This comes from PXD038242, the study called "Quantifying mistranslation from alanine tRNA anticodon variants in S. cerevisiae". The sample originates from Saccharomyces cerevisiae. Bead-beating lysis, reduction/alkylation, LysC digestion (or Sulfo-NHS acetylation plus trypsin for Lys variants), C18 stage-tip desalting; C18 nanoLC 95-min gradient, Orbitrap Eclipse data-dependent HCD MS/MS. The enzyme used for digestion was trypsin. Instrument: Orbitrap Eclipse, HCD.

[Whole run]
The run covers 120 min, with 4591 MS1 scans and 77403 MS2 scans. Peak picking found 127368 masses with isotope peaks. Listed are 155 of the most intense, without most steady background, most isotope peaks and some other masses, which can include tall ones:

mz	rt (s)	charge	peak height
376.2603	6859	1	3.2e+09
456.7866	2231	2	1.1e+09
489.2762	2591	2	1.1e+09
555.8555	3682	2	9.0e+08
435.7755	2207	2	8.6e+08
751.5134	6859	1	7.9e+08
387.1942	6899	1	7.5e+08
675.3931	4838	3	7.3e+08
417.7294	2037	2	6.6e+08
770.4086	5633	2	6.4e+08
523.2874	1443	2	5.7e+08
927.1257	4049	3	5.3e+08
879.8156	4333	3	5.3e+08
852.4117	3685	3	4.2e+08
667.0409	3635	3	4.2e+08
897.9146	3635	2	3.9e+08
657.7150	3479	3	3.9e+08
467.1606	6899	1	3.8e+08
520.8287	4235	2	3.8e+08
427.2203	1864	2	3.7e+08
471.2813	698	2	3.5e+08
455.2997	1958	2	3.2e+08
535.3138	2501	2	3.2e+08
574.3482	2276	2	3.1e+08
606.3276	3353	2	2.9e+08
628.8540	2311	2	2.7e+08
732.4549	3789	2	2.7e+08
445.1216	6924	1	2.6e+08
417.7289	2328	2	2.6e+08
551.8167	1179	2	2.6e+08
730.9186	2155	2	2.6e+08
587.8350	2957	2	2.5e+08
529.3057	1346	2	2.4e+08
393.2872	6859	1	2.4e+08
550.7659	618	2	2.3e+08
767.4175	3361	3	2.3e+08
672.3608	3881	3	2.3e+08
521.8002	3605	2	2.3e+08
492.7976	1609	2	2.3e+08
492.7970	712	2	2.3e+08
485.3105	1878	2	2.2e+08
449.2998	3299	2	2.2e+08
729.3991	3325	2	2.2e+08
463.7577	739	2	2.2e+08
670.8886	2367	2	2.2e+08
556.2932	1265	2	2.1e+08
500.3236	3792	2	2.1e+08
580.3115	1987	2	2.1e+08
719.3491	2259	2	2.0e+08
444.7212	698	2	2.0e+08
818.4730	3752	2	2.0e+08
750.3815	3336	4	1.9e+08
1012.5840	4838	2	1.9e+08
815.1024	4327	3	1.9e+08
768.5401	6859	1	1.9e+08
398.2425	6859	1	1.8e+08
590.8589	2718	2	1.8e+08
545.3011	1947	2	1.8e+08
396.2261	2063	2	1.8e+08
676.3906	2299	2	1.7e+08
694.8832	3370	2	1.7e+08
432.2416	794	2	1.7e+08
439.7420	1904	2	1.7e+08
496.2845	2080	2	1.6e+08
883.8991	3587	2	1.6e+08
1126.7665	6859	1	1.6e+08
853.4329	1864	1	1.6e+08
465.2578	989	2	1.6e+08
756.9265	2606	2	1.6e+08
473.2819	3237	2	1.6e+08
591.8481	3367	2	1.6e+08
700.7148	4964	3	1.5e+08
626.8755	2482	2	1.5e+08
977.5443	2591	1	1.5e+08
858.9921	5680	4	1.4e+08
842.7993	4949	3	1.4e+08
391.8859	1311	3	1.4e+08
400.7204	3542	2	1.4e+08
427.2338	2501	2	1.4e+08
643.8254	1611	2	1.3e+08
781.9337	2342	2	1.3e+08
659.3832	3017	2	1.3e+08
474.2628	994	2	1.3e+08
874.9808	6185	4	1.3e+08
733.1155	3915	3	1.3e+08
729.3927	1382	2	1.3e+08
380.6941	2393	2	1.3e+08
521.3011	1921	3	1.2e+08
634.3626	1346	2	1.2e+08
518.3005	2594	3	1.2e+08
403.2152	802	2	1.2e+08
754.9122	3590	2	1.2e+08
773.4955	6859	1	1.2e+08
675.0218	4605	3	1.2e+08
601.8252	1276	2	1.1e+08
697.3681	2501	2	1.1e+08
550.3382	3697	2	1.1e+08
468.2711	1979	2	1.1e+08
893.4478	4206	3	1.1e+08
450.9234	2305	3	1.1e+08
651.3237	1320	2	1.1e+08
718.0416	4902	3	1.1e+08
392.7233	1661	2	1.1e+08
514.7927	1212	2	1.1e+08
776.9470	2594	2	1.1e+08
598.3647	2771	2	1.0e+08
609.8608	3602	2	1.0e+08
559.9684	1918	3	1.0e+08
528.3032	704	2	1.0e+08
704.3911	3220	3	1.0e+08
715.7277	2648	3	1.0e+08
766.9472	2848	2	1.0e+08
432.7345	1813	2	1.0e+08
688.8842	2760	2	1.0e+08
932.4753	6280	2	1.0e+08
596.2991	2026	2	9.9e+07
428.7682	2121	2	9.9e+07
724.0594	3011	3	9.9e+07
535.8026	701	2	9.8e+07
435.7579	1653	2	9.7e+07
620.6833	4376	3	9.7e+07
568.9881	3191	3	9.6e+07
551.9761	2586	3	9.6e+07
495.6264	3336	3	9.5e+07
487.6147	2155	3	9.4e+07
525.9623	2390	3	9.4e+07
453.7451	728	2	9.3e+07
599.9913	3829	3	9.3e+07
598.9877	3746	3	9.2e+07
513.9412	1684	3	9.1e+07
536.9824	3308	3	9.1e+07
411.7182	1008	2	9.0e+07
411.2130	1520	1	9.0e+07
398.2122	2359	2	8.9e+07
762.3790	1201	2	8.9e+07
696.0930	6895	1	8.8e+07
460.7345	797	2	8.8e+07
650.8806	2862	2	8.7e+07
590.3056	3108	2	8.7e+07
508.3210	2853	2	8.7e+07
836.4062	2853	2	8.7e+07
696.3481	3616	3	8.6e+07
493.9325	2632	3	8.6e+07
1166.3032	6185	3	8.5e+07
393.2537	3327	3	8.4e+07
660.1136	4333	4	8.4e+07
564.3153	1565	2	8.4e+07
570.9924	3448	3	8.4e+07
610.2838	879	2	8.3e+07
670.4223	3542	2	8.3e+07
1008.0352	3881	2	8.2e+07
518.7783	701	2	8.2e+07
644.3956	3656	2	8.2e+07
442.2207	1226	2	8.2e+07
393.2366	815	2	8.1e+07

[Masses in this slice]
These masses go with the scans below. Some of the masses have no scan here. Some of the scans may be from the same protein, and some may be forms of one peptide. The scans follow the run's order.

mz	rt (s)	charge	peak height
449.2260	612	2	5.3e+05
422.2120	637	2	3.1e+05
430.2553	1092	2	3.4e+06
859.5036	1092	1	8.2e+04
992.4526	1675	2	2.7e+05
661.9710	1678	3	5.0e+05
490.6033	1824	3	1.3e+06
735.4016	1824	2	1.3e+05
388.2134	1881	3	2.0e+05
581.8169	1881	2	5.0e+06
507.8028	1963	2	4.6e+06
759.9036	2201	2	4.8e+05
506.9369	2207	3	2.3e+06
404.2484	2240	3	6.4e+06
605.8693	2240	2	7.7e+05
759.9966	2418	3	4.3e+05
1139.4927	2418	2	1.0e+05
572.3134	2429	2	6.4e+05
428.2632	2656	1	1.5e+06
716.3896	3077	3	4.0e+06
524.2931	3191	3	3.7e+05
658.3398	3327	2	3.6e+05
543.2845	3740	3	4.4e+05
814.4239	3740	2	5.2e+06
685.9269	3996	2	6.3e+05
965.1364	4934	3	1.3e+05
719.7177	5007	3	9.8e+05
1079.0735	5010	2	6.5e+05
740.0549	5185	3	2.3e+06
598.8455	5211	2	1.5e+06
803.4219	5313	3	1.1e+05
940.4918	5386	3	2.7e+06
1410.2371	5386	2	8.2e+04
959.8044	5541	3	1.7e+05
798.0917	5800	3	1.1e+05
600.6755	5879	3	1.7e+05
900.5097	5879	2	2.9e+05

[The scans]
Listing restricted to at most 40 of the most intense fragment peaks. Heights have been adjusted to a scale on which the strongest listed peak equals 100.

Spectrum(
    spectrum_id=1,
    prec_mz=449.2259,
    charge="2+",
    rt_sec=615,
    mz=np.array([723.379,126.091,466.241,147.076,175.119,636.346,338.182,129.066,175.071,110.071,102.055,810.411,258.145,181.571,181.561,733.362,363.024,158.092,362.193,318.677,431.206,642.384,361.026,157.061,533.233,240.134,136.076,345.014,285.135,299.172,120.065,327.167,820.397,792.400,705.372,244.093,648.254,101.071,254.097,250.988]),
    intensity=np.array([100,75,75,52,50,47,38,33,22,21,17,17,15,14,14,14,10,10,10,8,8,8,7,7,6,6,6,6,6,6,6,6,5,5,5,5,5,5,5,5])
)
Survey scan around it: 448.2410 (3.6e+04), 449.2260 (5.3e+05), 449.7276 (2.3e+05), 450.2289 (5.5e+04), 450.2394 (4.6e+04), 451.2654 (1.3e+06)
Peak labels: 175.119 = y1, 338.182 = y2, 466.241 = y3, 636.346 = y4, 318.677 = y4^2+, 723.379 = y5, 362.193 = y5^2+, 810.411 = y6, 175.071 = b2, 158.092 = y1-NH3, 705.372 = y5-H2O, 792.400 = y6-H2O, 157.061 = b2-H2O, 244.093 = b3-H2O, 147.076 = a2, 240.134 = int. SK(+42.01)-H2O, 258.145 = int. SK(+42.01), 299.172 = int. K(+42.01)Q, 101.071 = immonium Q, 126.091 = immonium K(ac)-NH3, 136.076 = immonium Y
First choice: SSSK(+42.01)QYR
Match confidence: 98%
Protein: Transcription elongation factor SPT5 (SPT5, P27692)

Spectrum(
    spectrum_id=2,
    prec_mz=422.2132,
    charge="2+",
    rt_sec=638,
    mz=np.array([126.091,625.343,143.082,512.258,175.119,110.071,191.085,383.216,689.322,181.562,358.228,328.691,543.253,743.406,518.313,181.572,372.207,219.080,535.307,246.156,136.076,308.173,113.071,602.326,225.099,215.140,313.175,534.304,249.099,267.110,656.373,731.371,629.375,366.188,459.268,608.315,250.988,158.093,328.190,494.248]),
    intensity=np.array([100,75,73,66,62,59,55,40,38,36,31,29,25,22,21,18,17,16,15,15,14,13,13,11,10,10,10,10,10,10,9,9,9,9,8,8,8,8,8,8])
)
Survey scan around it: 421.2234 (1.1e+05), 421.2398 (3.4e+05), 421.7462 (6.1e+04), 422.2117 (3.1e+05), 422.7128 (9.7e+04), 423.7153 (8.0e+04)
Peak labels: 175.119 = y1, 246.156 = y2, 383.216 = y3, 512.258 = y4, 625.343 = y5, 313.175 = y5^2+, 219.080 = b2, 158.093 = y1-NH3, 366.188 = y3-NH3, 494.248 = y4-H2O, 608.315 = y5-NH3, 191.085 = a2, 249.099 = int. EH-H2O, 267.110 = int. EH, 110.071 = immonium H
First choice: SMIEHAR
Match confidence: 99%
Protein: Proteasome subunit alpha type-5 (PUP2, P32379)

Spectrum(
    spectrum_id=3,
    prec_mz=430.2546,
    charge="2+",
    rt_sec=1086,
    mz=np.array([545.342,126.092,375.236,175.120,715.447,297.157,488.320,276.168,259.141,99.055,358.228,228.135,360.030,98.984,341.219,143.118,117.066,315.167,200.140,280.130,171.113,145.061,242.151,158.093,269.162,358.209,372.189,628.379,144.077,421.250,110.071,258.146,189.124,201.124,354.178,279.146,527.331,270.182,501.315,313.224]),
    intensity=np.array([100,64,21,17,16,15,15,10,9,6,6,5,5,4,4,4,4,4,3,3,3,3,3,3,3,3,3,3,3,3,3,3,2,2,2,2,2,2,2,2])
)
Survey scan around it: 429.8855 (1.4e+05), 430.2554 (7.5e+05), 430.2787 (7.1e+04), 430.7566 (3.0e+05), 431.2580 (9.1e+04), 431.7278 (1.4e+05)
Peak labels: 175.120 = y1, 276.168 = y2, 375.236 = y3, 488.320 = y4, 545.342 = y5, 715.447 = y6, 358.228 = y6^2+, 145.061 = b2, 315.167 = b3, 372.189 = b4, 158.093 = y1-NH3, 259.141 = y2-NH3, 358.209 = y3-NH3, 527.331 = y5-H2O, 297.157 = b3-H2O, 354.178 = b4-H2O, 117.066 = a2, 421.250 = p-H2O^2+, 171.113 = int. GI, 200.140 = int. K(+42.01)G-CO, 201.124 = int. VT, 228.135 = int. K(+42.01)G, 258.146 = int. SK(+42.01), 270.182 = int. GIV, 341.219 = int. K(+42.01)GI, 126.092 = immonium K(ac)-NH3, 143.118 = immonium K(ac)
First choice: GSK(+42.01)GIVTR
Match confidence: 98%
Protein: Transcription elongation factor SPT5 (SPT5, P27692)

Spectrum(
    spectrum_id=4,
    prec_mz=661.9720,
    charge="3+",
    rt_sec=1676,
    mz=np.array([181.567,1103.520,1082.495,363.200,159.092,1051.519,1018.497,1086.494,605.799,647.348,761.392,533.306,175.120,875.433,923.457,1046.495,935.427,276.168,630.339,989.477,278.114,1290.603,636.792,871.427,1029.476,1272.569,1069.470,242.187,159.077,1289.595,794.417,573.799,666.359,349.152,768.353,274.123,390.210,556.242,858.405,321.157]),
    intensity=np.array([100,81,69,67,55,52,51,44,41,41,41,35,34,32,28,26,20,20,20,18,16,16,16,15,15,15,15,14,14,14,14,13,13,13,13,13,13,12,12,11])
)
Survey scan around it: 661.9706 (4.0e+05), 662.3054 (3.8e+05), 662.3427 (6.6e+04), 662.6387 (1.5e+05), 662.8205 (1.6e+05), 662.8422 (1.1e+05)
Peak labels: 175.120 = y1, 276.168 = y2, 363.200 = y3, 533.306 = y4, 647.348 = y5, 761.392 = y6, 875.433 = y7, 989.477 = y8, 1046.495 = y9, 1103.520 = y10, 1289.595 = y11, 159.077 = b2, 858.405 = y7-NH3, 1029.476 = y9-NH3, 1086.494 = y10-NH3, 1272.569 = y11-NH3, 636.792 = y11-NH3^2+, 278.114 = int. YGG, 349.152 = int. AYGG, 159.092 = immonium W, 1290.603 = y11 M+1
First choice: SAYGGASTWGGNNNNK(+42.01)STR
Match confidence: 99%
Protein: Transcription elongation factor SPT5 (SPT5, P27692)
Likely also present: IC(+57.02)QEQYLTNR (2+), giving 274.123 = b2, 390.210 = y3, 666.359 = y5, 794.417 = y6, 923.457 = y7, 935.427 = b7, 1051.519 = y8

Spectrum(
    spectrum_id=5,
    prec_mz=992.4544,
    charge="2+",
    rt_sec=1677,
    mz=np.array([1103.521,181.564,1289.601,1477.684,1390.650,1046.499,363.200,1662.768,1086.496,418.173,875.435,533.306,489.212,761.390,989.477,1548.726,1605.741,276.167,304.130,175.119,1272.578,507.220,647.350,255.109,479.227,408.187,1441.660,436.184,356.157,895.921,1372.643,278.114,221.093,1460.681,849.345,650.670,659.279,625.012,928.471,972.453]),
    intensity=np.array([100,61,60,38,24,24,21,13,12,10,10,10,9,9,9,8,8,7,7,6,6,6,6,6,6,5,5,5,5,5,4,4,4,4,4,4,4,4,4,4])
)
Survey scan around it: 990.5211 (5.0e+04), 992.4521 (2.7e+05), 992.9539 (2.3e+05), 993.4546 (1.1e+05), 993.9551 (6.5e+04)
Same neutral mass as scan 4, in a different charge state and at about the same time. The peaks in common include that scan's y4, y5, y6, y7, y8, y9, y10 and y11.
Peak labels: 175.119 = y1, 276.167 = y2, 363.200 = y3, 533.306 = y4, 647.350 = y5, 761.390 = y6, 875.435 = y7, 989.477 = y8, 1046.499 = y9, 1103.521 = y10, 1289.601 = y11, 1390.650 = y12, 1477.684 = y13, 1548.726 = y14, 1605.741 = y15, 1662.768 = y16, 436.184 = b5, 507.220 = b6, 972.453 = y8-NH3, 1086.496 = y10-NH3, 1272.578 = y11-NH3, 1372.643 = y12-H2O, 304.130 = b3-H2O, 418.173 = b5-H2O, 489.212 = b6-H2O, 408.187 = a5, 479.227 = a6, 221.093 = int. YG, 278.114 = int. YGG
First choice: SAYGGASTWGGNNNNK(+42.01)STR
Match confidence: 99%
Protein: Transcription elongation factor SPT5 (SPT5, P27692)

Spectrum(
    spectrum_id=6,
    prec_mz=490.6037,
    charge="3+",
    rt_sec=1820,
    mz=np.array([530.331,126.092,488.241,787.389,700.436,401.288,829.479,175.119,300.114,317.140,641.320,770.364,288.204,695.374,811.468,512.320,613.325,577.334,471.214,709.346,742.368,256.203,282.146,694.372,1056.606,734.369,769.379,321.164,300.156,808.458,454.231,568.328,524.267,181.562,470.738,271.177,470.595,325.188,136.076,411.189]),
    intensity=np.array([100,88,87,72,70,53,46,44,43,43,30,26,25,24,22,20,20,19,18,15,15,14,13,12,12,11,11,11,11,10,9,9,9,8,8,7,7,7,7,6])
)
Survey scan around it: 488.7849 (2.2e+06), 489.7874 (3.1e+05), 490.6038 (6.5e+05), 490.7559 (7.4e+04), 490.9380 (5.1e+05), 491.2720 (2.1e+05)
Peak labels: 175.119 = y1, 288.204 = y2, 401.288 = y3, 530.331 = y4, 700.436 = y5, 829.479 = y6, 1056.606 = y8, 577.334 = y9^2+, 317.140 = b2, 471.214 = b4, 641.320 = b5, 321.164 = b5^2+, 770.364 = b6, 470.738 = b7^2+, 271.177 = y2-NH3, 512.320 = y4-H2O, 811.468 = y6-H2O, 568.328 = y9-H2O^2+, 300.114 = b2-NH3, 613.325 = a5, 742.368 = a6, 282.146 = int. K(+42.01)E-H2O, 300.156 = int. K(+42.01)E, 325.188 = int. PGK(+42.01), 454.231 = int. PGK(+42.01)E, 126.092 = immonium K(ac)-NH3
First choice: C(+57.02)RPGK(+42.01)EK(+42.01)ELIR
Match confidence: 90%
Protein: Transcription elongation factor SPT5 (SPT5, P27692)

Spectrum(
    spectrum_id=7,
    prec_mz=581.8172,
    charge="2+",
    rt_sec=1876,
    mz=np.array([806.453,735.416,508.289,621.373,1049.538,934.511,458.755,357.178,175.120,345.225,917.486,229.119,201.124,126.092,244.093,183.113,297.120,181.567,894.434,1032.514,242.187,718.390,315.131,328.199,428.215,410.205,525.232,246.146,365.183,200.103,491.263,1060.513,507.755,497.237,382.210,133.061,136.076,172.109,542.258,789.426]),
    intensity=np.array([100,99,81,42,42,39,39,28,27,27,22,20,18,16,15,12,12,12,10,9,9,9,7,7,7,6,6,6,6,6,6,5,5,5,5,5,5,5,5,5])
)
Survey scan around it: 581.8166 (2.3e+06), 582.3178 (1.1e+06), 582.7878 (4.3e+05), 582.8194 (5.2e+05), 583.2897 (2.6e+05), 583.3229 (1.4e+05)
Peak labels: 175.120 = y1, 345.225 = y2, 508.289 = y3, 621.373 = y4, 735.416 = y5, 806.453 = y6, 934.511 = y7, 1049.538 = y8, 229.119 = b2, 357.178 = b3, 428.215 = b4, 542.258 = b5, 328.199 = y2-NH3, 491.263 = y3-NH3, 718.390 = y5-NH3, 789.426 = y6-NH3, 917.486 = y7-NH3, 1032.514 = y8-NH3, 410.205 = b4-H2O, 525.232 = b5-NH3, 201.124 = a2, 172.109 = int. QA-CO, 200.103 = int. QA, 244.093 = int. DQ, 315.131 = int. DQA, 126.092 = immonium K(ac)-NH3, 136.076 = immonium Y
First choice: LDQANLYK(+42.01)R
Match confidence: 99%
Protein: Transcription elongation factor SPT5 (SPT5, P27692)

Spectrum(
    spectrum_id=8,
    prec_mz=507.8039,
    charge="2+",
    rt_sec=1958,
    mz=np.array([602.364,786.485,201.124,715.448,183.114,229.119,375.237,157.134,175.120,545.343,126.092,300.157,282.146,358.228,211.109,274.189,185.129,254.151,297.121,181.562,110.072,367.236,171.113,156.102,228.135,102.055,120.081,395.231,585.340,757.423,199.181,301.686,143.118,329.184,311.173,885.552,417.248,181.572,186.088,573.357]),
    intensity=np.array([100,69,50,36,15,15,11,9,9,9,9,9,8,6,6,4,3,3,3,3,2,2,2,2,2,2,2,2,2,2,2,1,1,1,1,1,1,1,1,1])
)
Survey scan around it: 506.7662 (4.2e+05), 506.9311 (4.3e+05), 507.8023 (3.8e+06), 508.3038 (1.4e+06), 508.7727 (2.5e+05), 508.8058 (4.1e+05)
Peak labels: 175.120 = y1, 274.189 = y2, 375.237 = y3, 545.343 = y4, 602.364 = y5, 301.686 = y5^2+, 715.448 = y6, 358.228 = y6^2+, 786.485 = y7, 885.552 = y8, 229.119 = b2, 300.157 = b3, 585.340 = y5-NH3, 211.109 = b2-H2O, 282.146 = b3-H2O, 395.231 = b4-H2O, 102.055 = a1, 201.124 = a2, 157.134 = int. AL-CO, 171.113 = int. VA, 185.129 = int. AL, 228.135 = int. GK(+42.01), 311.173 = int. GK(+42.01)T-H2O, 329.184 = int. GK(+42.01)T, 126.092 = immonium K(ac)-NH3, 143.118 = immonium K(ac)
First choice: EVALGK(+42.01)TVR
Match confidence: 99%
Protein: Transcription elongation factor SPT5 (SPT5, P27692)

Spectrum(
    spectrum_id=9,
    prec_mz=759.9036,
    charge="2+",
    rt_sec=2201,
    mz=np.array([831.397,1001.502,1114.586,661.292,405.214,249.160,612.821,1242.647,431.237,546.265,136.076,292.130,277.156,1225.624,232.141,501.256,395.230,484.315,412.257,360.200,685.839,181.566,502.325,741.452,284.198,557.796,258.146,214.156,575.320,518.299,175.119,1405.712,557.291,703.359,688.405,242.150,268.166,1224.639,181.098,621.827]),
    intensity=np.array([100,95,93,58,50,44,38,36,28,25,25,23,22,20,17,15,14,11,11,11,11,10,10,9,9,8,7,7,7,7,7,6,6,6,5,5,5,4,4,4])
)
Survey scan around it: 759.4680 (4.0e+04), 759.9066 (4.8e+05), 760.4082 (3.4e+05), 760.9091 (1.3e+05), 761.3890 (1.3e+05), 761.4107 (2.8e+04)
Peak labels: 175.119 = y1, 232.141 = y2, 360.200 = y3, 431.237 = y4, 546.265 = y5, 661.292 = y6, 831.397 = y7, 1001.502 = y8, 501.256 = y8^2+, 1114.586 = y9, 557.796 = y9^2+, 1242.647 = y10, 621.827 = y10^2+, 1405.712 = y11, 703.359 = y11^2+, 277.156 = b2, 405.214 = b3, 518.299 = b4, 688.405 = b5, 1224.639 = y10-H2O, 1225.624 = y10-NH3, 612.821 = y10-H2O^2+, 249.160 = a2, 214.156 = int. QL-CO, 242.150 = int. QL, 284.198 = int. LK(+42.01), 292.130 = int. YQ, 412.257 = int. QLK(+42.01), 575.320 = int. YQLK(+42.01), 136.076 = immonium Y
First choice: IYQLK(+42.01)K(+42.01)DDAQGR
Match confidence: 90%
Protein: Dolichyl-diphosphooligosaccharide--protein glycosyltransferase subunit STT3 (STT3, P39007)

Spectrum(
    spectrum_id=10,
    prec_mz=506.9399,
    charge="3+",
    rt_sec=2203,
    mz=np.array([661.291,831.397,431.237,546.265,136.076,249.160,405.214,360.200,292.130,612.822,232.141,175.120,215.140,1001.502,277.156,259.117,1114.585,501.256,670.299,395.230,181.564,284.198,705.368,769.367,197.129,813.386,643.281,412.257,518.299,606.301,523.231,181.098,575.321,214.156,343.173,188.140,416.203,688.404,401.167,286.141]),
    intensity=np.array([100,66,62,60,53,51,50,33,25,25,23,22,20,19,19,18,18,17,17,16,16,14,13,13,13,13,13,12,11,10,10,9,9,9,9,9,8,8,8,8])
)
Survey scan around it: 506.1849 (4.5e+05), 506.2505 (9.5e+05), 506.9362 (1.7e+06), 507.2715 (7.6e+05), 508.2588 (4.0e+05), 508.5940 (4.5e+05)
The same neutral mass as scan 9, in a different charge state and at about the same time. Recurring here: scan 9's y3, y4, y5, y6, y7, y8, y8^2+ and y9.
Peak labels: 175.120 = y1, 232.141 = y2, 360.200 = y3, 431.237 = y4, 546.265 = y5, 661.291 = y6, 831.397 = y7, 416.203 = y7^2+, 1001.502 = y8, 501.256 = y8^2+, 1114.585 = y9, 277.156 = b2, 405.214 = b3, 518.299 = b4, 688.404 = b5, 343.173 = y3-NH3, 643.281 = y6-H2O, 813.386 = y7-H2O, 612.822 = y10-H2O^2+, 249.160 = a2, 284.198 = int. LK(+42.01), 286.141 = int. K(+42.01)D, 292.130 = int. YQ, 401.167 = int. K(+42.01)DD, 412.257 = int. QLK(+42.01), 575.321 = int. YQLK(+42.01), 136.076 = immonium Y
First choice: IYQLK(+42.01)K(+42.01)DDAQGR
Match confidence: 90%
Protein: Dolichyl-diphosphooligosaccharide--protein glycosyltransferase subunit STT3 (STT3, P39007)

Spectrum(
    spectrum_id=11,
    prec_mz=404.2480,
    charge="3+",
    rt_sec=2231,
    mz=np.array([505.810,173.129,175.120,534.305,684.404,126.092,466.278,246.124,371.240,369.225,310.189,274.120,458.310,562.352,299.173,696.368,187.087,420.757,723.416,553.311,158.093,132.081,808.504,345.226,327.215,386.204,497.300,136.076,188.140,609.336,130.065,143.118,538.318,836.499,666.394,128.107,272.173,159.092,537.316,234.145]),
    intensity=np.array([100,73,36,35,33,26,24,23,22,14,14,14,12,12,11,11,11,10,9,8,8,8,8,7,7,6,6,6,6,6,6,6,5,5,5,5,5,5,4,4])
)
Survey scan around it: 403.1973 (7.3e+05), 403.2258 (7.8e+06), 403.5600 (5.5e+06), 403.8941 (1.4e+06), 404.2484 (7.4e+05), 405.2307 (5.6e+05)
Peak labels: 175.120 = y1, 345.226 = y3, 458.310 = y4, 684.404 = y6, 420.757 = y7^2+, 505.810 = y8^2+, 562.352 = y9^2+, 158.093 = y1-NH3, 327.215 = y3-H2O, 666.394 = y6-H2O, 497.300 = y8-NH3^2+, 173.129 = a2, 553.311 = int. K(+42.01)RPE, 126.092 = immonium K(ac)-NH3, 143.118 = immonium K(ac)
First choice: SIK(+42.01)RPELGLR
Match confidence: 99%
Protein: Dolichyl-diphosphooligosaccharide--protein glycosyltransferase subunit STT3 (STT3, P39007)

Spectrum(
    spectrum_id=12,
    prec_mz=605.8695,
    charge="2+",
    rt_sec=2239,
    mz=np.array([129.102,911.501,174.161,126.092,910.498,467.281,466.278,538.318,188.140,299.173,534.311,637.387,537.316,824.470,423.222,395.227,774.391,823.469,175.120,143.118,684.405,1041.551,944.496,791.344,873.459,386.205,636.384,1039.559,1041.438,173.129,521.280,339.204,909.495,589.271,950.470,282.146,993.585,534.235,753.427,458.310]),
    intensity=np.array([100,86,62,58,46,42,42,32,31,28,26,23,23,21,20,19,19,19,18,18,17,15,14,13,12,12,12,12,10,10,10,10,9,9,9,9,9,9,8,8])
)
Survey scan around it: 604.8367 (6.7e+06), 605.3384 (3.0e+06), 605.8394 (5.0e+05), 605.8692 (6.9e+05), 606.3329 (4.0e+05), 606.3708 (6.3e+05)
The same neutral mass as scan 11, at another charge and at about the same time. Recurring here: that scan's y1, y4 and y6.
Peak labels: 175.120 = y1, 458.310 = y4, 684.405 = y6, 753.427 = b6, 823.469 = y7-NH3, 993.585 = y8-NH3, 173.129 = a2, 126.092 = immonium K(ac)-NH3, 143.118 = immonium K(ac)
First choice: SIK(+42.01)RPELGLR
Match confidence: 90%
Protein: Dolichyl-diphosphooligosaccharide--protein glycosyltransferase subunit STT3 (STT3, P39007)

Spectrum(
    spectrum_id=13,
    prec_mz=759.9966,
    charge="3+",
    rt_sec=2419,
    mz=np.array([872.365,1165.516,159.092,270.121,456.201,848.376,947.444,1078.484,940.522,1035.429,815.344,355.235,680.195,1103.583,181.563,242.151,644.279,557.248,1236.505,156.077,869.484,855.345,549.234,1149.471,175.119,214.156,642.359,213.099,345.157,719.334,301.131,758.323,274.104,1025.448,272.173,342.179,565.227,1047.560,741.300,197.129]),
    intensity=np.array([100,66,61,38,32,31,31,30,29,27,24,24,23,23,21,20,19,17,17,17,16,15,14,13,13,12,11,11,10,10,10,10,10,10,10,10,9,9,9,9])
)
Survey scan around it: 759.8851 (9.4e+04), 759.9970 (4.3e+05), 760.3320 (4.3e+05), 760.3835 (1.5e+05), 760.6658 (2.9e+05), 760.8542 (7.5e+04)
Peak labels: 156.077 = y1, 213.099 = y2, 270.121 = y3, 456.201 = y4, 557.248 = y5, 644.279 = y6, 815.344 = y8, 1035.429 = y10, 1149.471 = y11, 1236.505 = y12, 345.157 = b3, 758.323 = b7, 872.365 = b8, 741.300 = b7-NH3, 855.345 = b8-NH3, 1025.448 = b9-NH3, 301.131 = int. WN, 342.179 = int. GNK(+42.01), 159.092 = immonium W
First choice: SAWNNQGNK(+42.01)SNYGGNSTWGGH
Match confidence: 99%
Protein: Transcription elongation factor SPT5 (SPT5, P27692)

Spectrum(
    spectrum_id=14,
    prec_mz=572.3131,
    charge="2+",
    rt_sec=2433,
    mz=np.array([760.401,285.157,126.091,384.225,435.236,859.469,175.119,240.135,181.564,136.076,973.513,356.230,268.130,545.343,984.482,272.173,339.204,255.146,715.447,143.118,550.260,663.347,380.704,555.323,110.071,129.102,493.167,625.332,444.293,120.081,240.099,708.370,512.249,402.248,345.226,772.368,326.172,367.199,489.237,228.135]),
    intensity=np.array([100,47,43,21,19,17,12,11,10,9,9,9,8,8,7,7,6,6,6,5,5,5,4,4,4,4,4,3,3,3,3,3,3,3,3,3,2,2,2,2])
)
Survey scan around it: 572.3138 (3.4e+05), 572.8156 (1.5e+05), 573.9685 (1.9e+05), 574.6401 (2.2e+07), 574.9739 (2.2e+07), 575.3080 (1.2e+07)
Peak labels: 175.119 = y1, 272.173 = y2, 435.236 = y3, 550.260 = y4, 663.347 = y5, 760.401 = y6, 380.704 = y6^2+, 859.469 = y7, 973.513 = y8, 285.157 = b2, 384.225 = b3, 255.146 = y2-NH3, 268.130 = b2-NH3, 367.199 = b3-NH3, 143.118 = a1, 356.230 = a3, 326.172 = int. PID, 489.237 = int. PIDY, 126.091 = immonium K(ac)-NH3, 136.076 = immonium Y
First choice: K(+42.01)NVPIDYPR
Match confidence: 99%
Protein: Protein BCH2 (BCH2, P36122)

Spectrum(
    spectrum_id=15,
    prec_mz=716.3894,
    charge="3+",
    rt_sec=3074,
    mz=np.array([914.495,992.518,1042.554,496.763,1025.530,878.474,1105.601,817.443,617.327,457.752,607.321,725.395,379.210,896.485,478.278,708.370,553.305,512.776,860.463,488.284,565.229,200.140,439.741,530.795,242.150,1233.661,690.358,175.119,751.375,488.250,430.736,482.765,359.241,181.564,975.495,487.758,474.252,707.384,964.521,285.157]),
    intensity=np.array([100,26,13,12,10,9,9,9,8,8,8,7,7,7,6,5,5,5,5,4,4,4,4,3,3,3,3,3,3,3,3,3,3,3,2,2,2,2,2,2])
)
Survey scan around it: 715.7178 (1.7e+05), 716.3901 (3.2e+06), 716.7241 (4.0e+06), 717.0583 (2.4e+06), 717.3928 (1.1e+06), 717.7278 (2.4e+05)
Peak labels: 175.119 = y1, 359.241 = y3, 488.284 = y4, 617.327 = y5, 817.443 = y7, 914.495 = y8, 457.752 = y8^2+, 1042.554 = y9, 242.150 = b2, 379.210 = b3, 478.278 = b4, 607.321 = b5, 708.370 = b6, 878.474 = b7, 439.741 = b7^2+, 992.518 = b8, 496.763 = b8^2+, 1105.601 = b9, 553.305 = b9^2+, 1233.661 = b10, 896.485 = y8-H2O, 1025.530 = y9-NH3, 512.776 = y9-H2O^2+, 690.358 = b6-H2O, 860.463 = b7-H2O, 430.736 = b7-H2O^2+, 975.495 = b8-NH3, 487.758 = b8-H2O^2+, 488.250 = b8-NH3^2+, 707.384 = b12-H2O^2+, 964.521 = a8, 285.157 = int. K(+42.01)N
First choice: IQHVETK(+42.01)NIQPTVEELAR
Match confidence: 99%
Protein: Transcription elongation factor SPT5 (SPT5, P27692)

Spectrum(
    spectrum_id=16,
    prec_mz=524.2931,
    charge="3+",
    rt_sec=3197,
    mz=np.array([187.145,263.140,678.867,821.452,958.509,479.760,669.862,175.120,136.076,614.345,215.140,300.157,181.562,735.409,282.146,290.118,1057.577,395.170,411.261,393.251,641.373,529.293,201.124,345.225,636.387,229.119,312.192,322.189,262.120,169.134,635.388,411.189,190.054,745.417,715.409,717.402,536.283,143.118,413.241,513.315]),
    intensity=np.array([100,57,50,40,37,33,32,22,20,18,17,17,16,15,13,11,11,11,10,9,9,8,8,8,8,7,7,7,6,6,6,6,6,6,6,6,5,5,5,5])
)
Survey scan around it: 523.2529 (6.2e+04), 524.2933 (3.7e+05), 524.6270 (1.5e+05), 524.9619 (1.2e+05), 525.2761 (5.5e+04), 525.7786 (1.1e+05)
Peak labels: 175.120 = y1, 322.189 = y2, 635.388 = y5, 821.452 = y7, 958.509 = y8, 479.760 = y8^2+, 1057.577 = y9, 529.293 = y9^2+, 614.345 = y10^2+, 678.867 = y11^2+, 735.409 = y12^2+, 215.140 = b2, 669.862 = y11-H2O^2+, 187.145 = a2, 201.124 = int. SL, 282.146 = int. EK(+42.01)-H2O, 300.157 = int. EK(+42.01), 413.241 = int. LEK(+42.01), 536.283 = int. EK(+42.01)VH, 143.118 = immonium K(ac)
First choice: TLEK(+42.01)VHGESLIFR
Match confidence: 99%
Protein: Protein BCH2 (BCH2, P36122)

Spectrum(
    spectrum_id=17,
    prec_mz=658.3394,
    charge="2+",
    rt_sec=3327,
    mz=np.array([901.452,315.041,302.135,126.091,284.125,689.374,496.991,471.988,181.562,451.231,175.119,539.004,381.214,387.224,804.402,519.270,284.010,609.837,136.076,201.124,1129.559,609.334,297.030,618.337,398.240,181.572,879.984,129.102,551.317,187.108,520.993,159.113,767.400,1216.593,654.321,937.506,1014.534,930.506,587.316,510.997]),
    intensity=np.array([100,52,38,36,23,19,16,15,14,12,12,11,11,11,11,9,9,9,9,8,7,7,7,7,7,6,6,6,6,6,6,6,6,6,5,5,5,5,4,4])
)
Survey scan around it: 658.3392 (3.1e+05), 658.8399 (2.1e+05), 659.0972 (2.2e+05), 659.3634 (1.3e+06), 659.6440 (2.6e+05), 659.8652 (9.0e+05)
Peak labels: 175.119 = y1, 519.270 = y4, 618.337 = y5, 689.374 = y6, 804.402 = y7, 901.452 = y8, 451.231 = y8^2+, 1014.534 = y9, 1129.559 = y10, 1216.593 = y11, 187.108 = b2, 302.135 = b3, 284.125 = b3-H2O, 159.113 = a2
First choice: VSDLPDAVAC(+57.02)LR
Match confidence: 99%
Protein: Protein BCH2 (BCH2, P36122)

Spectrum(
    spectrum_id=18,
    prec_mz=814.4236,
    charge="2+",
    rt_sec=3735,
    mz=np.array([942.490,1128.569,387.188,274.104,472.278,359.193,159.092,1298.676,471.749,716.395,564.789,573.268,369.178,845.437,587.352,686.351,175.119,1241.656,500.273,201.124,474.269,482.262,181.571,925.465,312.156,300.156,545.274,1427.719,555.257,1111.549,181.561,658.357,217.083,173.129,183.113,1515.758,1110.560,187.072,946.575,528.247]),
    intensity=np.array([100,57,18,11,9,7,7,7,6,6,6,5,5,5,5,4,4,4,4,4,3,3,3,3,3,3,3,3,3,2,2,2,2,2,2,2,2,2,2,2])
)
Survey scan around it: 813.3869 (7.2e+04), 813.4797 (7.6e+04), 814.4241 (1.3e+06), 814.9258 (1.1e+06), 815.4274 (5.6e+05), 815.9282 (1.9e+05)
Peak labels: 175.119 = y1, 474.269 = y3, 587.352 = y4, 716.395 = y5, 845.437 = y6, 942.490 = y7, 471.749 = y7^2+, 1128.569 = y8, 564.789 = y8^2+, 1241.656 = y9, 1298.676 = y10, 1427.719 = y11, 201.124 = b2, 387.188 = b4, 500.273 = b5, 686.351 = b6, 925.465 = y7-NH3, 1110.560 = y8-H2O, 1111.549 = y8-NH3, 183.113 = b2-H2O, 312.156 = b3-H2O, 369.178 = b4-H2O, 482.262 = b5-H2O, 173.129 = a2, 359.193 = a4, 472.278 = a5, 658.357 = a6, 187.072 = int. EG, 217.083 = int. SE, 274.104 = int. SEG, 300.156 = int. K(+42.01)E, 159.092 = immonium W
First choice: ISEGIWPEEIK(+42.01)ER
Match confidence: 99%
Protein: Dolichyl-diphosphooligosaccharide--protein glycosyltransferase subunit STT3 (STT3, P39007)

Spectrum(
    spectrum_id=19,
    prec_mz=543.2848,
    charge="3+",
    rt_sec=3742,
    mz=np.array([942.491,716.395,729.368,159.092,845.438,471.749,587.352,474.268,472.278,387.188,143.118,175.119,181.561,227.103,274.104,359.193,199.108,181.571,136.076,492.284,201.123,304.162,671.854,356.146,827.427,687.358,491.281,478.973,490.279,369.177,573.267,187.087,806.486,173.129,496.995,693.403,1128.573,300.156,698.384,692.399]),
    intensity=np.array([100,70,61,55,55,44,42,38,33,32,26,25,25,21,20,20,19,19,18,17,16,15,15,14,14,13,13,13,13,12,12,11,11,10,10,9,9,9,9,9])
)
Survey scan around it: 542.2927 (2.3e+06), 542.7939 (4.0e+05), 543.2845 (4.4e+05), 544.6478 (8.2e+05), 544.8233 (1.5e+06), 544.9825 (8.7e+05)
The same neutral mass as scan 18, in a different charge state and at about the same time. Shared peaks include scan 18's y1, y3, y4, y5, y6, y7, y7^2+ and y8.
Peak labels: 175.119 = y1, 304.162 = y2, 474.268 = y3, 587.352 = y4, 716.395 = y5, 845.438 = y6, 942.491 = y7, 471.749 = y7^2+, 1128.573 = y8, 201.123 = b2, 387.188 = b4, 698.384 = y5-H2O, 827.427 = y6-H2O, 369.177 = b4-H2O, 173.129 = a2, 359.193 = a4, 199.108 = int. PE-CO, 227.103 = int. PE, 274.104 = int. SEG, 300.156 = int. K(+42.01)E, 356.146 = int. PEE, 143.118 = immonium K(ac), 159.092 = immonium W
First choice: ISEGIWPEEIK(+42.01)ER
Match confidence: 99%
Protein: Dolichyl-diphosphooligosaccharide--protein glycosyltransferase subunit STT3 (STT3, P39007)

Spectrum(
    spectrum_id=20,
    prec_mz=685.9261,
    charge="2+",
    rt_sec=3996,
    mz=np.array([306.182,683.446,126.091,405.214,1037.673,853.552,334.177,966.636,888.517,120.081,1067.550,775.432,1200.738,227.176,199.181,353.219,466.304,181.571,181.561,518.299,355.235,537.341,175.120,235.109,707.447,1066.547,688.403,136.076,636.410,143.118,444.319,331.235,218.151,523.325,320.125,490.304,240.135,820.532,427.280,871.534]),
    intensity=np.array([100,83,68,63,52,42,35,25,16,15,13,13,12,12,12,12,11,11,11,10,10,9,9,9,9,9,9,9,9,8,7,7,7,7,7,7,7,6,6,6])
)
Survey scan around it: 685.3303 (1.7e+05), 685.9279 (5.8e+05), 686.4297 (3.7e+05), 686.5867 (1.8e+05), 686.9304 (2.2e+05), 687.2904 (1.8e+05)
Peak labels: 218.151 = y2, 331.235 = y3, 444.319 = y4, 683.446 = y7, 853.552 = y8, 427.280 = y8^2+, 966.636 = y9, 1037.673 = y10, 1200.738 = y11, 334.177 = b2, 405.214 = b3, 518.299 = b4, 688.403 = b5, 143.118 = a1, 306.182 = a2, 490.304 = a4, 199.181 = int. LL-CO, 227.176 = int. LL, 235.109 = int. YA, 240.135 = int. PAA, 353.219 = int. PAAL, 355.235 = int. AIK(+42.01), 466.304 = int. PAALL, 537.341 = int. PAALLA, 126.091 = immonium K(ac)-NH3, 136.076 = immonium Y
First choice: K(+42.01)YAIK(+42.01)PAALLAK
Match confidence: 90%
Protein: Dolichyl-diphosphooligosaccharide--protein glycosyltransferase subunit STT3 (STT3, P39007)

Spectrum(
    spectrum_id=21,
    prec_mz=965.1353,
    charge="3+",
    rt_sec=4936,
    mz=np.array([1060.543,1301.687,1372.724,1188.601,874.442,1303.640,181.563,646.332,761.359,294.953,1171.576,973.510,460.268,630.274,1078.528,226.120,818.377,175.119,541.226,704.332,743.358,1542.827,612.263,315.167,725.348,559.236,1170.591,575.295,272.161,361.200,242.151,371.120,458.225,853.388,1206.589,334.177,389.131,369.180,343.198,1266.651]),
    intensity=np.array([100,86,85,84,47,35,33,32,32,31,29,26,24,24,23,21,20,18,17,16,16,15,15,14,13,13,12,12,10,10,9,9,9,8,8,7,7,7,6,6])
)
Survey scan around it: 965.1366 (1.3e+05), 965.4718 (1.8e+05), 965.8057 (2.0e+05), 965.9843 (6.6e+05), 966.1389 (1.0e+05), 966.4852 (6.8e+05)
Peak labels: 175.119 = y1, 704.332 = y7, 818.377 = y8, 1078.528 = y10, 1206.589 = y11, 1303.640 = y12, 315.167 = b3
First choice: NSLLYK(+42.01)M(+15.99)SYK(+42.01)DFPQLFNGGQATDR
Match confidence: 35%
Protein: Dolichyl-diphosphooligosaccharide--protein glycosyltransferase subunit STT3 (STT3, P39007), if the peptide is right

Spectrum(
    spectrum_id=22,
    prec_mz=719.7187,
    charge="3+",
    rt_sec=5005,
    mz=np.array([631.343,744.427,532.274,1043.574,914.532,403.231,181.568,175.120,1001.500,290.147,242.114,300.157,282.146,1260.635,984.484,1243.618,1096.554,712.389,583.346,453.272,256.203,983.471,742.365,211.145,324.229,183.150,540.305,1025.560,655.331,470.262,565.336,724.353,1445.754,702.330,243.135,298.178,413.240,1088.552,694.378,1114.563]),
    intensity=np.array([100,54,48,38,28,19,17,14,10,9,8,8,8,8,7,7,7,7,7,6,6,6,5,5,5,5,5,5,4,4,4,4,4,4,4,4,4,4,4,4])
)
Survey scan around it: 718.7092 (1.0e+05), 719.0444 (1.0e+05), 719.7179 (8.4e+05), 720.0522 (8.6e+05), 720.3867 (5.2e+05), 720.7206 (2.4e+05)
Peak labels: 175.120 = y1, 290.147 = y2, 403.231 = y3, 532.274 = y4, 631.343 = y5, 744.427 = y6, 914.532 = y7, 1043.574 = y8, 1445.754 = y12, 470.262 = b5, 583.346 = b6, 712.389 = b7, 1114.563 = b11, 1243.618 = b12, 1025.560 = y8-H2O, 242.114 = b3-H2O, 565.336 = b6-H2O, 694.378 = b7-H2O, 983.471 = b10-H2O, 1096.554 = b11-H2O, 183.150 = int. PL-CO, 211.145 = int. PL, 243.135 = int. LE, 282.146 = int. EK(+42.01)-H2O, 298.178 = int. SPL, 300.157 = int. EK(+42.01), 324.229 = int. PLL, 413.240 = int. IEK(+42.01), 453.272 = int. PLLE, 540.305 = int. PLLES, 655.331 = int. PLLESD
First choice: ATSPLLESDSIEK(+42.01)IVEIDR
Match confidence: 99%
Protein: Proteasome subunit alpha type-5 (PUP2, P32379)

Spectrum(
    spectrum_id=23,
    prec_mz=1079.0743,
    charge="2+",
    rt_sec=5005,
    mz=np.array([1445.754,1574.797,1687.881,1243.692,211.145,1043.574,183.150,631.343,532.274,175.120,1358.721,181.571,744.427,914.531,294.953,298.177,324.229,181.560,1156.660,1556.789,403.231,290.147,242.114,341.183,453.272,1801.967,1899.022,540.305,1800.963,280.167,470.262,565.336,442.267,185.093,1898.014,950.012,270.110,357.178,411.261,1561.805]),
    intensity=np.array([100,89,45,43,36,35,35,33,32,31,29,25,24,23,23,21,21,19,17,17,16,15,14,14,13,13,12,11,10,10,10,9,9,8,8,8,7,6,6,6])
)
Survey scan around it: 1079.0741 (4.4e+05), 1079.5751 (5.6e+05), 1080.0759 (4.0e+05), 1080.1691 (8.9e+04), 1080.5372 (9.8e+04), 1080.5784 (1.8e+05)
Same neutral mass as scan 22, at another charge and at about the same time. Recurring here: that scan's y2, y3, y4, y5, y6, y7, y8 and y12.
Peak labels: 175.120 = y1, 290.147 = y2, 403.231 = y3, 532.274 = y4, 631.343 = y5, 744.427 = y6, 914.531 = y7, 1043.574 = y8, 1156.660 = y9, 1243.692 = y10, 1358.721 = y11, 1445.754 = y12, 1574.797 = y13, 1687.881 = y14, 1800.963 = y15, 1898.014 = y16, 357.178 = b4, 470.262 = b5, 1556.789 = y13-H2O, 242.114 = b3-H2O, 565.336 = b6-H2O, 442.267 = a5, 183.150 = int. PL-CO, 185.093 = int. SP, 211.145 = int. PL, 280.167 = int. SPL-H2O, 298.177 = int. SPL, 324.229 = int. PLL, 411.261 = int. SPLL, 453.272 = int. PLLE, 540.305 = int. PLLES, 1801.967 = y15 M+1, 1899.022 = y16 M+1
First choice: ATSPLLESDSIEK(+42.01)IVEIDR
Match confidence: 99%
Protein: Proteasome subunit alpha type-5 (PUP2, P32379)

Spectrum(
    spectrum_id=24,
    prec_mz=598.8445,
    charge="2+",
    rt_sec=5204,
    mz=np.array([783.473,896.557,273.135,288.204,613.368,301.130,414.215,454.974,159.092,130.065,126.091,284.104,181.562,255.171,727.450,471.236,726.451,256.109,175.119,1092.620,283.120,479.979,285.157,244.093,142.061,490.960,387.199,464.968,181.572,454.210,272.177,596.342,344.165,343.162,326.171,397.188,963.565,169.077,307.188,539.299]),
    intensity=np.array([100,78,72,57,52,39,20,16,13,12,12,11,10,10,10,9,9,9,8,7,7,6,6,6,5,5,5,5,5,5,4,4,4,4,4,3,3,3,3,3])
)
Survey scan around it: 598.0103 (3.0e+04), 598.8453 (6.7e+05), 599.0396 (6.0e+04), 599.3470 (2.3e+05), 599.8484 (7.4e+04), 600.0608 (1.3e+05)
Peak labels: 175.119 = y1, 288.204 = y2, 613.368 = y5, 307.188 = y5^2+, 726.451 = y6, 783.473 = y7, 896.557 = y8, 301.130 = b2, 414.215 = b3, 471.236 = b4, 596.342 = y5-NH3, 283.120 = b2-H2O, 284.104 = b2-NH3, 397.188 = b3-NH3, 454.210 = b4-NH3, 273.135 = a2, 326.171 = int. PID, 159.092 = immonium W
First choice: NWLGLPIDIR
Match confidence: 99%
Protein: Dolichyl-diphosphooligosaccharide--protein glycosyltransferase subunit STT3 (STT3, P39007)

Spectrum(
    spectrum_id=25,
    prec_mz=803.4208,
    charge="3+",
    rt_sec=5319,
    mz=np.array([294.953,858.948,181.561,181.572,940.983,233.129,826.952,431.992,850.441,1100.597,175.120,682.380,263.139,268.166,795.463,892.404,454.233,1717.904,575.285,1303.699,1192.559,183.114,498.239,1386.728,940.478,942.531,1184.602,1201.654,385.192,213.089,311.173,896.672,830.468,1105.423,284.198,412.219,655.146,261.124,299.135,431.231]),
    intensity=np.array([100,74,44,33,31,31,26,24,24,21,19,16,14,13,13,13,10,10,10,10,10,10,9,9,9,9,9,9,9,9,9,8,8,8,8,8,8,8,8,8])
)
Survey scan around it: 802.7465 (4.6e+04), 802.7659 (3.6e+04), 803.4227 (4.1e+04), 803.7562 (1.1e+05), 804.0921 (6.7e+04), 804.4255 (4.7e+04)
Peak labels: 175.120 = y1, 682.380 = y5, 795.463 = y6, 942.531 = y7, 1100.597 = y9, 1201.654 = y10, 858.948 = y15^2+, 940.478 = y16^2+, 826.952 = y15-CH4SO^2+, 850.441 = y15-NH3^2+, 183.114 = b2-H2O, 268.166 = int. PGL, 431.231 = int. LYPG
First choice: VTGGTLYPGLM(+15.99)TTSAFIWHALR
Match confidence: 90%
Protein: Dolichyl-diphosphooligosaccharide--protein glycosyltransferase subunit STT3 (STT3, P39007)

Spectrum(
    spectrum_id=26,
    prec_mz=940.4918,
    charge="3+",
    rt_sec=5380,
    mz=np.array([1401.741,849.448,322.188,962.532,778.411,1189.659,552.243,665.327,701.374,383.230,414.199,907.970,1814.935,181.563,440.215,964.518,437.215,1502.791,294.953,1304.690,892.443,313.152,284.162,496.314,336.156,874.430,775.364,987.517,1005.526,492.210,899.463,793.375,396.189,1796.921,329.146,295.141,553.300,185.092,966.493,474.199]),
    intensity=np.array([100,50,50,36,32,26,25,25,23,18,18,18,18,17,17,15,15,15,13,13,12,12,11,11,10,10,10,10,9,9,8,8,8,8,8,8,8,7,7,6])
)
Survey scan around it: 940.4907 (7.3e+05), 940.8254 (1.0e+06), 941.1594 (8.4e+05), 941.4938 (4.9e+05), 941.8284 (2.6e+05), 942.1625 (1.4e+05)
Peak labels: 322.188 = y2, 437.215 = y3, 552.243 = y4, 665.327 = y5, 778.411 = y6, 849.448 = y7, 962.532 = y8, 1189.659 = y10, 1304.690 = y11, 1401.741 = y12, 701.374 = y12^2+, 1502.791 = y13, 1814.935 = y16, 907.970 = y16^2+, 964.518 = y17^2+, 336.156 = b3, 793.375 = b8, 892.443 = b9, 1005.526 = b10, 1796.921 = y16-H2O, 899.463 = y16-NH3^2+, 492.210 = b5-H2O, 775.364 = b8-H2O, 874.430 = b9-H2O, 987.517 = b10-H2O, 185.092 = int. SP, 284.162 = int. PSV, 295.141 = int. PSQ-H2O, 313.152 = int. PSQ, 383.230 = int. PSVV, 414.199 = int. PSQT, 440.215 = int. PDGK(+42.01), 496.314 = int. PSVVL, 553.300 = int. PDGK(+42.01)L
First choice: TAYSSPSVVLPSQTPDGK(+42.01)LALIDDFR
Match confidence: 99%
Protein: Dolichyl-diphosphooligosaccharide--protein glycosyltransferase subunit STT3 (STT3, P39007)

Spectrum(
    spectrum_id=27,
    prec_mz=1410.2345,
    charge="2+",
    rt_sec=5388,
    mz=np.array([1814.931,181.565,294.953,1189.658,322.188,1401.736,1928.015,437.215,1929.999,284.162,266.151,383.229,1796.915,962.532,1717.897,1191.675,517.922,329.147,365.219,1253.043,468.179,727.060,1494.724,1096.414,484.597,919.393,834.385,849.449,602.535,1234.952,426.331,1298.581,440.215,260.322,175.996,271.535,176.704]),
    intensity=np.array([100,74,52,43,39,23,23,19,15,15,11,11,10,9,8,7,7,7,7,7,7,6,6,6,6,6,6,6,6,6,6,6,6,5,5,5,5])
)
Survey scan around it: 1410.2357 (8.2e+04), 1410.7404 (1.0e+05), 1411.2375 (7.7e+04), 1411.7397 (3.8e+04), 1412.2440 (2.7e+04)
Same neutral mass as scan 26, at another charge and at about the same time. The peaks in common include that scan's y2, y3, y7, y8, y10, y12 and y16.
Peak labels: 322.188 = y2, 437.215 = y3, 849.449 = y7, 962.532 = y8, 1189.658 = y10, 1401.736 = y12, 1814.931 = y16, 1928.015 = y17, 1796.915 = y16-H2O, 266.151 = int. PSV-H2O, 284.162 = int. PSV, 383.229 = int. PSVV, 440.215 = int. PDGK(+42.01)
First choice: TAYSSPSVVLPSQTPDGK(+42.01)LALIDDFR
Match confidence: 90%
Protein: Dolichyl-diphosphooligosaccharide--protein glycosyltransferase subunit STT3 (STT3, P39007)

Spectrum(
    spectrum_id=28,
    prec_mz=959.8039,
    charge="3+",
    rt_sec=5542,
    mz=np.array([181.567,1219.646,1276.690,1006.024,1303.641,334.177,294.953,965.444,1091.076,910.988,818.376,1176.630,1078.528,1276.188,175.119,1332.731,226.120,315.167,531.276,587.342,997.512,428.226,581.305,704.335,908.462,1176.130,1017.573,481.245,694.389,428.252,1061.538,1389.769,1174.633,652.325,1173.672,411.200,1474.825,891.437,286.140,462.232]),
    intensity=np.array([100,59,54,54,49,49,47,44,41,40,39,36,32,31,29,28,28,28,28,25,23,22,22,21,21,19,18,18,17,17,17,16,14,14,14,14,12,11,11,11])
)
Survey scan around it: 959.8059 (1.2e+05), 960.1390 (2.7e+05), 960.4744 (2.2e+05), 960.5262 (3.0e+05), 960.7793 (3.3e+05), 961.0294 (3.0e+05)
Peak labels: 175.119 = y1, 462.232 = y4, 704.335 = y7, 818.376 = y8, 965.444 = y9, 1078.528 = y10, 1303.641 = y12, 652.325 = y12^2+, 315.167 = b3, 428.252 = b4, 481.245 = b8-H2O^2+, 891.437 = b14-H2O^2+
First choice: NSLLYK(+42.01)MSYK(+42.01)DFPQLFNGGQATDR
Match confidence: 35%
Protein: Dolichyl-diphosphooligosaccharide--protein glycosyltransferase subunit STT3 (STT3, P39007), if the peptide is right

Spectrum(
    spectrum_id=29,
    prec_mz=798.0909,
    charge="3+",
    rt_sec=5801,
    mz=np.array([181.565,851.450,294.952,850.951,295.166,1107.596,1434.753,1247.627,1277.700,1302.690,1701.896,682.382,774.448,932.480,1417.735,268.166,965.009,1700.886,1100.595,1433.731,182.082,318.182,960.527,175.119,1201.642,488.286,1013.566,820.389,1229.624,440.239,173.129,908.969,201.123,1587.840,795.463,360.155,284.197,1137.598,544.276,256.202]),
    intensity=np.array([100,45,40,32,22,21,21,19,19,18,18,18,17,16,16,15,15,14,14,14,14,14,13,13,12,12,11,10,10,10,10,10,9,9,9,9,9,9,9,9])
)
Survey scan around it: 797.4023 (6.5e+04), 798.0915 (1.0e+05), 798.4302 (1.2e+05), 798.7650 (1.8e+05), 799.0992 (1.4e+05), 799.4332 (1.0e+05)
Relative to scan 25, the neutral mass is about 15.99 Da lighter. Shared peaks include that scan's y1, y5, y6, y9 and y10. Moved by the same mass, divided by the ion's charge: that scan's y15^2+ to 850.951, y16^2+ to 932.480.
Peak labels: 175.119 = y1, 682.382 = y5, 795.463 = y6, 1013.566 = y8, 1100.595 = y9, 1201.642 = y10, 1302.690 = y11, 1433.731 = y12, 1700.886 = y15, 850.951 = y15^2+, 932.480 = y16^2+, 201.123 = b2, 173.129 = a2, 268.166 = int. PGL, 851.450 = y15^2+ M+1, 1701.896 = y15 M+1
First choice: VTGGTLYPGLMTTSAFIWHALR
Match confidence: 99%
Protein: Dolichyl-diphosphooligosaccharide--protein glycosyltransferase subunit STT3 (STT3, P39007)

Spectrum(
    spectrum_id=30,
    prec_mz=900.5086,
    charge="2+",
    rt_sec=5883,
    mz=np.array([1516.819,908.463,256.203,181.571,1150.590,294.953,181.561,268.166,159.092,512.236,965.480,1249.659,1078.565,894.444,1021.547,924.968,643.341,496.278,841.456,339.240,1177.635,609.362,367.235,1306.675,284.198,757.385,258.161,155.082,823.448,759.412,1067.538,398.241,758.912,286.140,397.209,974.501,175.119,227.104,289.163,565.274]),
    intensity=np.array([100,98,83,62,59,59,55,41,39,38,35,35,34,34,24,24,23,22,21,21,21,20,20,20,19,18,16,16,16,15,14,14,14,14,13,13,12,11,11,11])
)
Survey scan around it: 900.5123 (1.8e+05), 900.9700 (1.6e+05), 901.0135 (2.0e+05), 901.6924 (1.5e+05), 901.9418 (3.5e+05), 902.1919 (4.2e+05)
Peak labels: 175.119 = y1, 289.163 = y2, 565.274 = y4, 908.463 = y7, 1021.547 = y8, 1150.590 = y9, 1249.659 = y10, 1516.819 = y13, 758.912 = y13^2+, 284.198 = b2, 256.203 = a2, 268.166 = int. IPG, 367.235 = int. PGLV, 496.278 = int. PGLVE, 609.362 = int. PGLVEL, 759.412 = y13^2+ M+1
First choice: K(+42.01)IPGLVELPFVFENR
Match confidence: 99%
Protein: Protein BCH2 (BCH2, P36122)

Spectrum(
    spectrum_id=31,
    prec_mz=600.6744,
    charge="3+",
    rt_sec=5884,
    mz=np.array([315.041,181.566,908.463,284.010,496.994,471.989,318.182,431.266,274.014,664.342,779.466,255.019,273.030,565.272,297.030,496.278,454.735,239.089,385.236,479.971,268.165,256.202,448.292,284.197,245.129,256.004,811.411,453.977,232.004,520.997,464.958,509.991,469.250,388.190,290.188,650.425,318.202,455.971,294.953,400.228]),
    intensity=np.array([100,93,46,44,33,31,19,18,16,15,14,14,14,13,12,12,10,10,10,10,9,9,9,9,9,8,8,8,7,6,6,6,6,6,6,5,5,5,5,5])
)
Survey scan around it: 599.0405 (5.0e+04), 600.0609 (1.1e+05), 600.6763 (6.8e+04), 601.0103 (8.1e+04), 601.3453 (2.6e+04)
Same neutral mass as scan 30, in a different charge state and at about the same time. The peaks in common include that scan's b2, y4 and y7.
Peak labels: 565.272 = y4, 664.342 = y5, 811.411 = y6, 908.463 = y7, 454.735 = y7^2+, 284.197 = b2, 650.425 = b6, 779.466 = b7, 256.202 = a2
First choice: K(+42.01)IPGLVELPFVFENR
Match confidence: 98%
Protein: Protein BCH2 (BCH2, P36122)

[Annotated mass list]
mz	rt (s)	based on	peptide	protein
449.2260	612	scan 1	SSSK(+42.01)QYR	SPT5
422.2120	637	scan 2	SMIEHAR	PUP2
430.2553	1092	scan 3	GSK(+42.01)GIVTR	SPT5
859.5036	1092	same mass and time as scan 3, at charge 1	GSK(+42.01)GIVTR	SPT5
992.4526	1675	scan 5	SAYGGASTWGGNNNNK(+42.01)STR	SPT5
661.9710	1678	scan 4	SAYGGASTWGGNNNNK(+42.01)STR	SPT5
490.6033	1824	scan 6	C(+57.02)RPGK(+42.01)EK(+42.01)ELIR	SPT5
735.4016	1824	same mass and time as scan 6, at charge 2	C(+57.02)RPGK(+42.01)EK(+42.01)ELIR	SPT5
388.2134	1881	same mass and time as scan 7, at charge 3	LDQANLYK(+42.01)R	SPT5
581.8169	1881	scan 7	LDQANLYK(+42.01)R	SPT5
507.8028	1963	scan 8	EVALGK(+42.01)TVR	SPT5
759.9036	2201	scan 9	IYQLK(+42.01)K(+42.01)DDAQGR	STT3
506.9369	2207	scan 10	IYQLK(+42.01)K(+42.01)DDAQGR	STT3
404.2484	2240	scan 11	SIK(+42.01)RPELGLR	STT3
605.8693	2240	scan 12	SIK(+42.01)RPELGLR	STT3
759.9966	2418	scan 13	SAWNNQGNK(+42.01)SNYGGNSTWGGH	SPT5
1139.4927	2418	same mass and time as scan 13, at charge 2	SAWNNQGNK(+42.01)SNYGGNSTWGGH	SPT5
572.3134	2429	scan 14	K(+42.01)NVPIDYPR	BCH2
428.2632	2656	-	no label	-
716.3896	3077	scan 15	IQHVETK(+42.01)NIQPTVEELAR	SPT5
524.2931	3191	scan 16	TLEK(+42.01)VHGESLIFR	BCH2
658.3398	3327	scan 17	VSDLPDAVAC(+57.02)LR	BCH2
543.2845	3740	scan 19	ISEGIWPEEIK(+42.01)ER	STT3
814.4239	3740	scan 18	ISEGIWPEEIK(+42.01)ER	STT3
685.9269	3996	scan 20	K(+42.01)YAIK(+42.01)PAALLAK	STT3
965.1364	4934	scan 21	NSLLYK(+42.01)M(+15.99)SYK(+42.01)DFPQLFNGGQATDR (only a guess)	STT3, if the peptide is right
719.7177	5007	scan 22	ATSPLLESDSIEK(+42.01)IVEIDR	PUP2
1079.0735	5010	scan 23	ATSPLLESDSIEK(+42.01)IVEIDR	PUP2
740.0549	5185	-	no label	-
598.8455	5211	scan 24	NWLGLPIDIR	STT3
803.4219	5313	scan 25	VTGGTLYPGLM(+15.99)TTSAFIWHALR	STT3
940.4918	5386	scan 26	TAYSSPSVVLPSQTPDGK(+42.01)LALIDDFR	STT3
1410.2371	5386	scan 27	TAYSSPSVVLPSQTPDGK(+42.01)LALIDDFR	STT3
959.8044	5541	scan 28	NSLLYK(+42.01)MSYK(+42.01)DFPQLFNGGQATDR (only a guess)	STT3, if the peptide is right
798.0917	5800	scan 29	VTGGTLYPGLMTTSAFIWHALR	STT3
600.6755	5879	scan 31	K(+42.01)IPGLVELPFVFENR	BCH2
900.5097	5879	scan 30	K(+42.01)IPGLVELPFVFENR	BCH2

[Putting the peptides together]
- Scans 1, 3, 4, 5, 6, 7, 8, 13 and 15: 8 peptides of Transcription elongation factor SPT5 (SPT5, P27692). These scans cover residues 259-265, 292-302, 459-467, 490-507, 549-556, 798-806, 1009-1027 and 1043-1063 of its 1063 residues.
- Scans 2, 22 and 23: 2 peptides of Proteasome subunit alpha type-5 (PUP2, P32379). These scans cover residues 54-72 and 87-93 of its 260 residues.
- Scans 9, 10, 11, 12, 18, 19, 20, 24, 25, 26, 27 and 29: 7 peptides of Dolichyl-diphosphooligosaccharide--protein glycosyltransferase subunit STT3 (STT3, P39007). These scans cover residues 81-112, 437-448, 472-497, 593-605, 679-690 and 708-717 of its 718 residues. Scans 21 and 28 may belong here too.
- Scans 14, 16, 17, 30 and 31: 4 peptides of Protein BCH2 (BCH2, P36122). These scans cover residues 37-58, 200-214 and 627-638 of its 765 residues.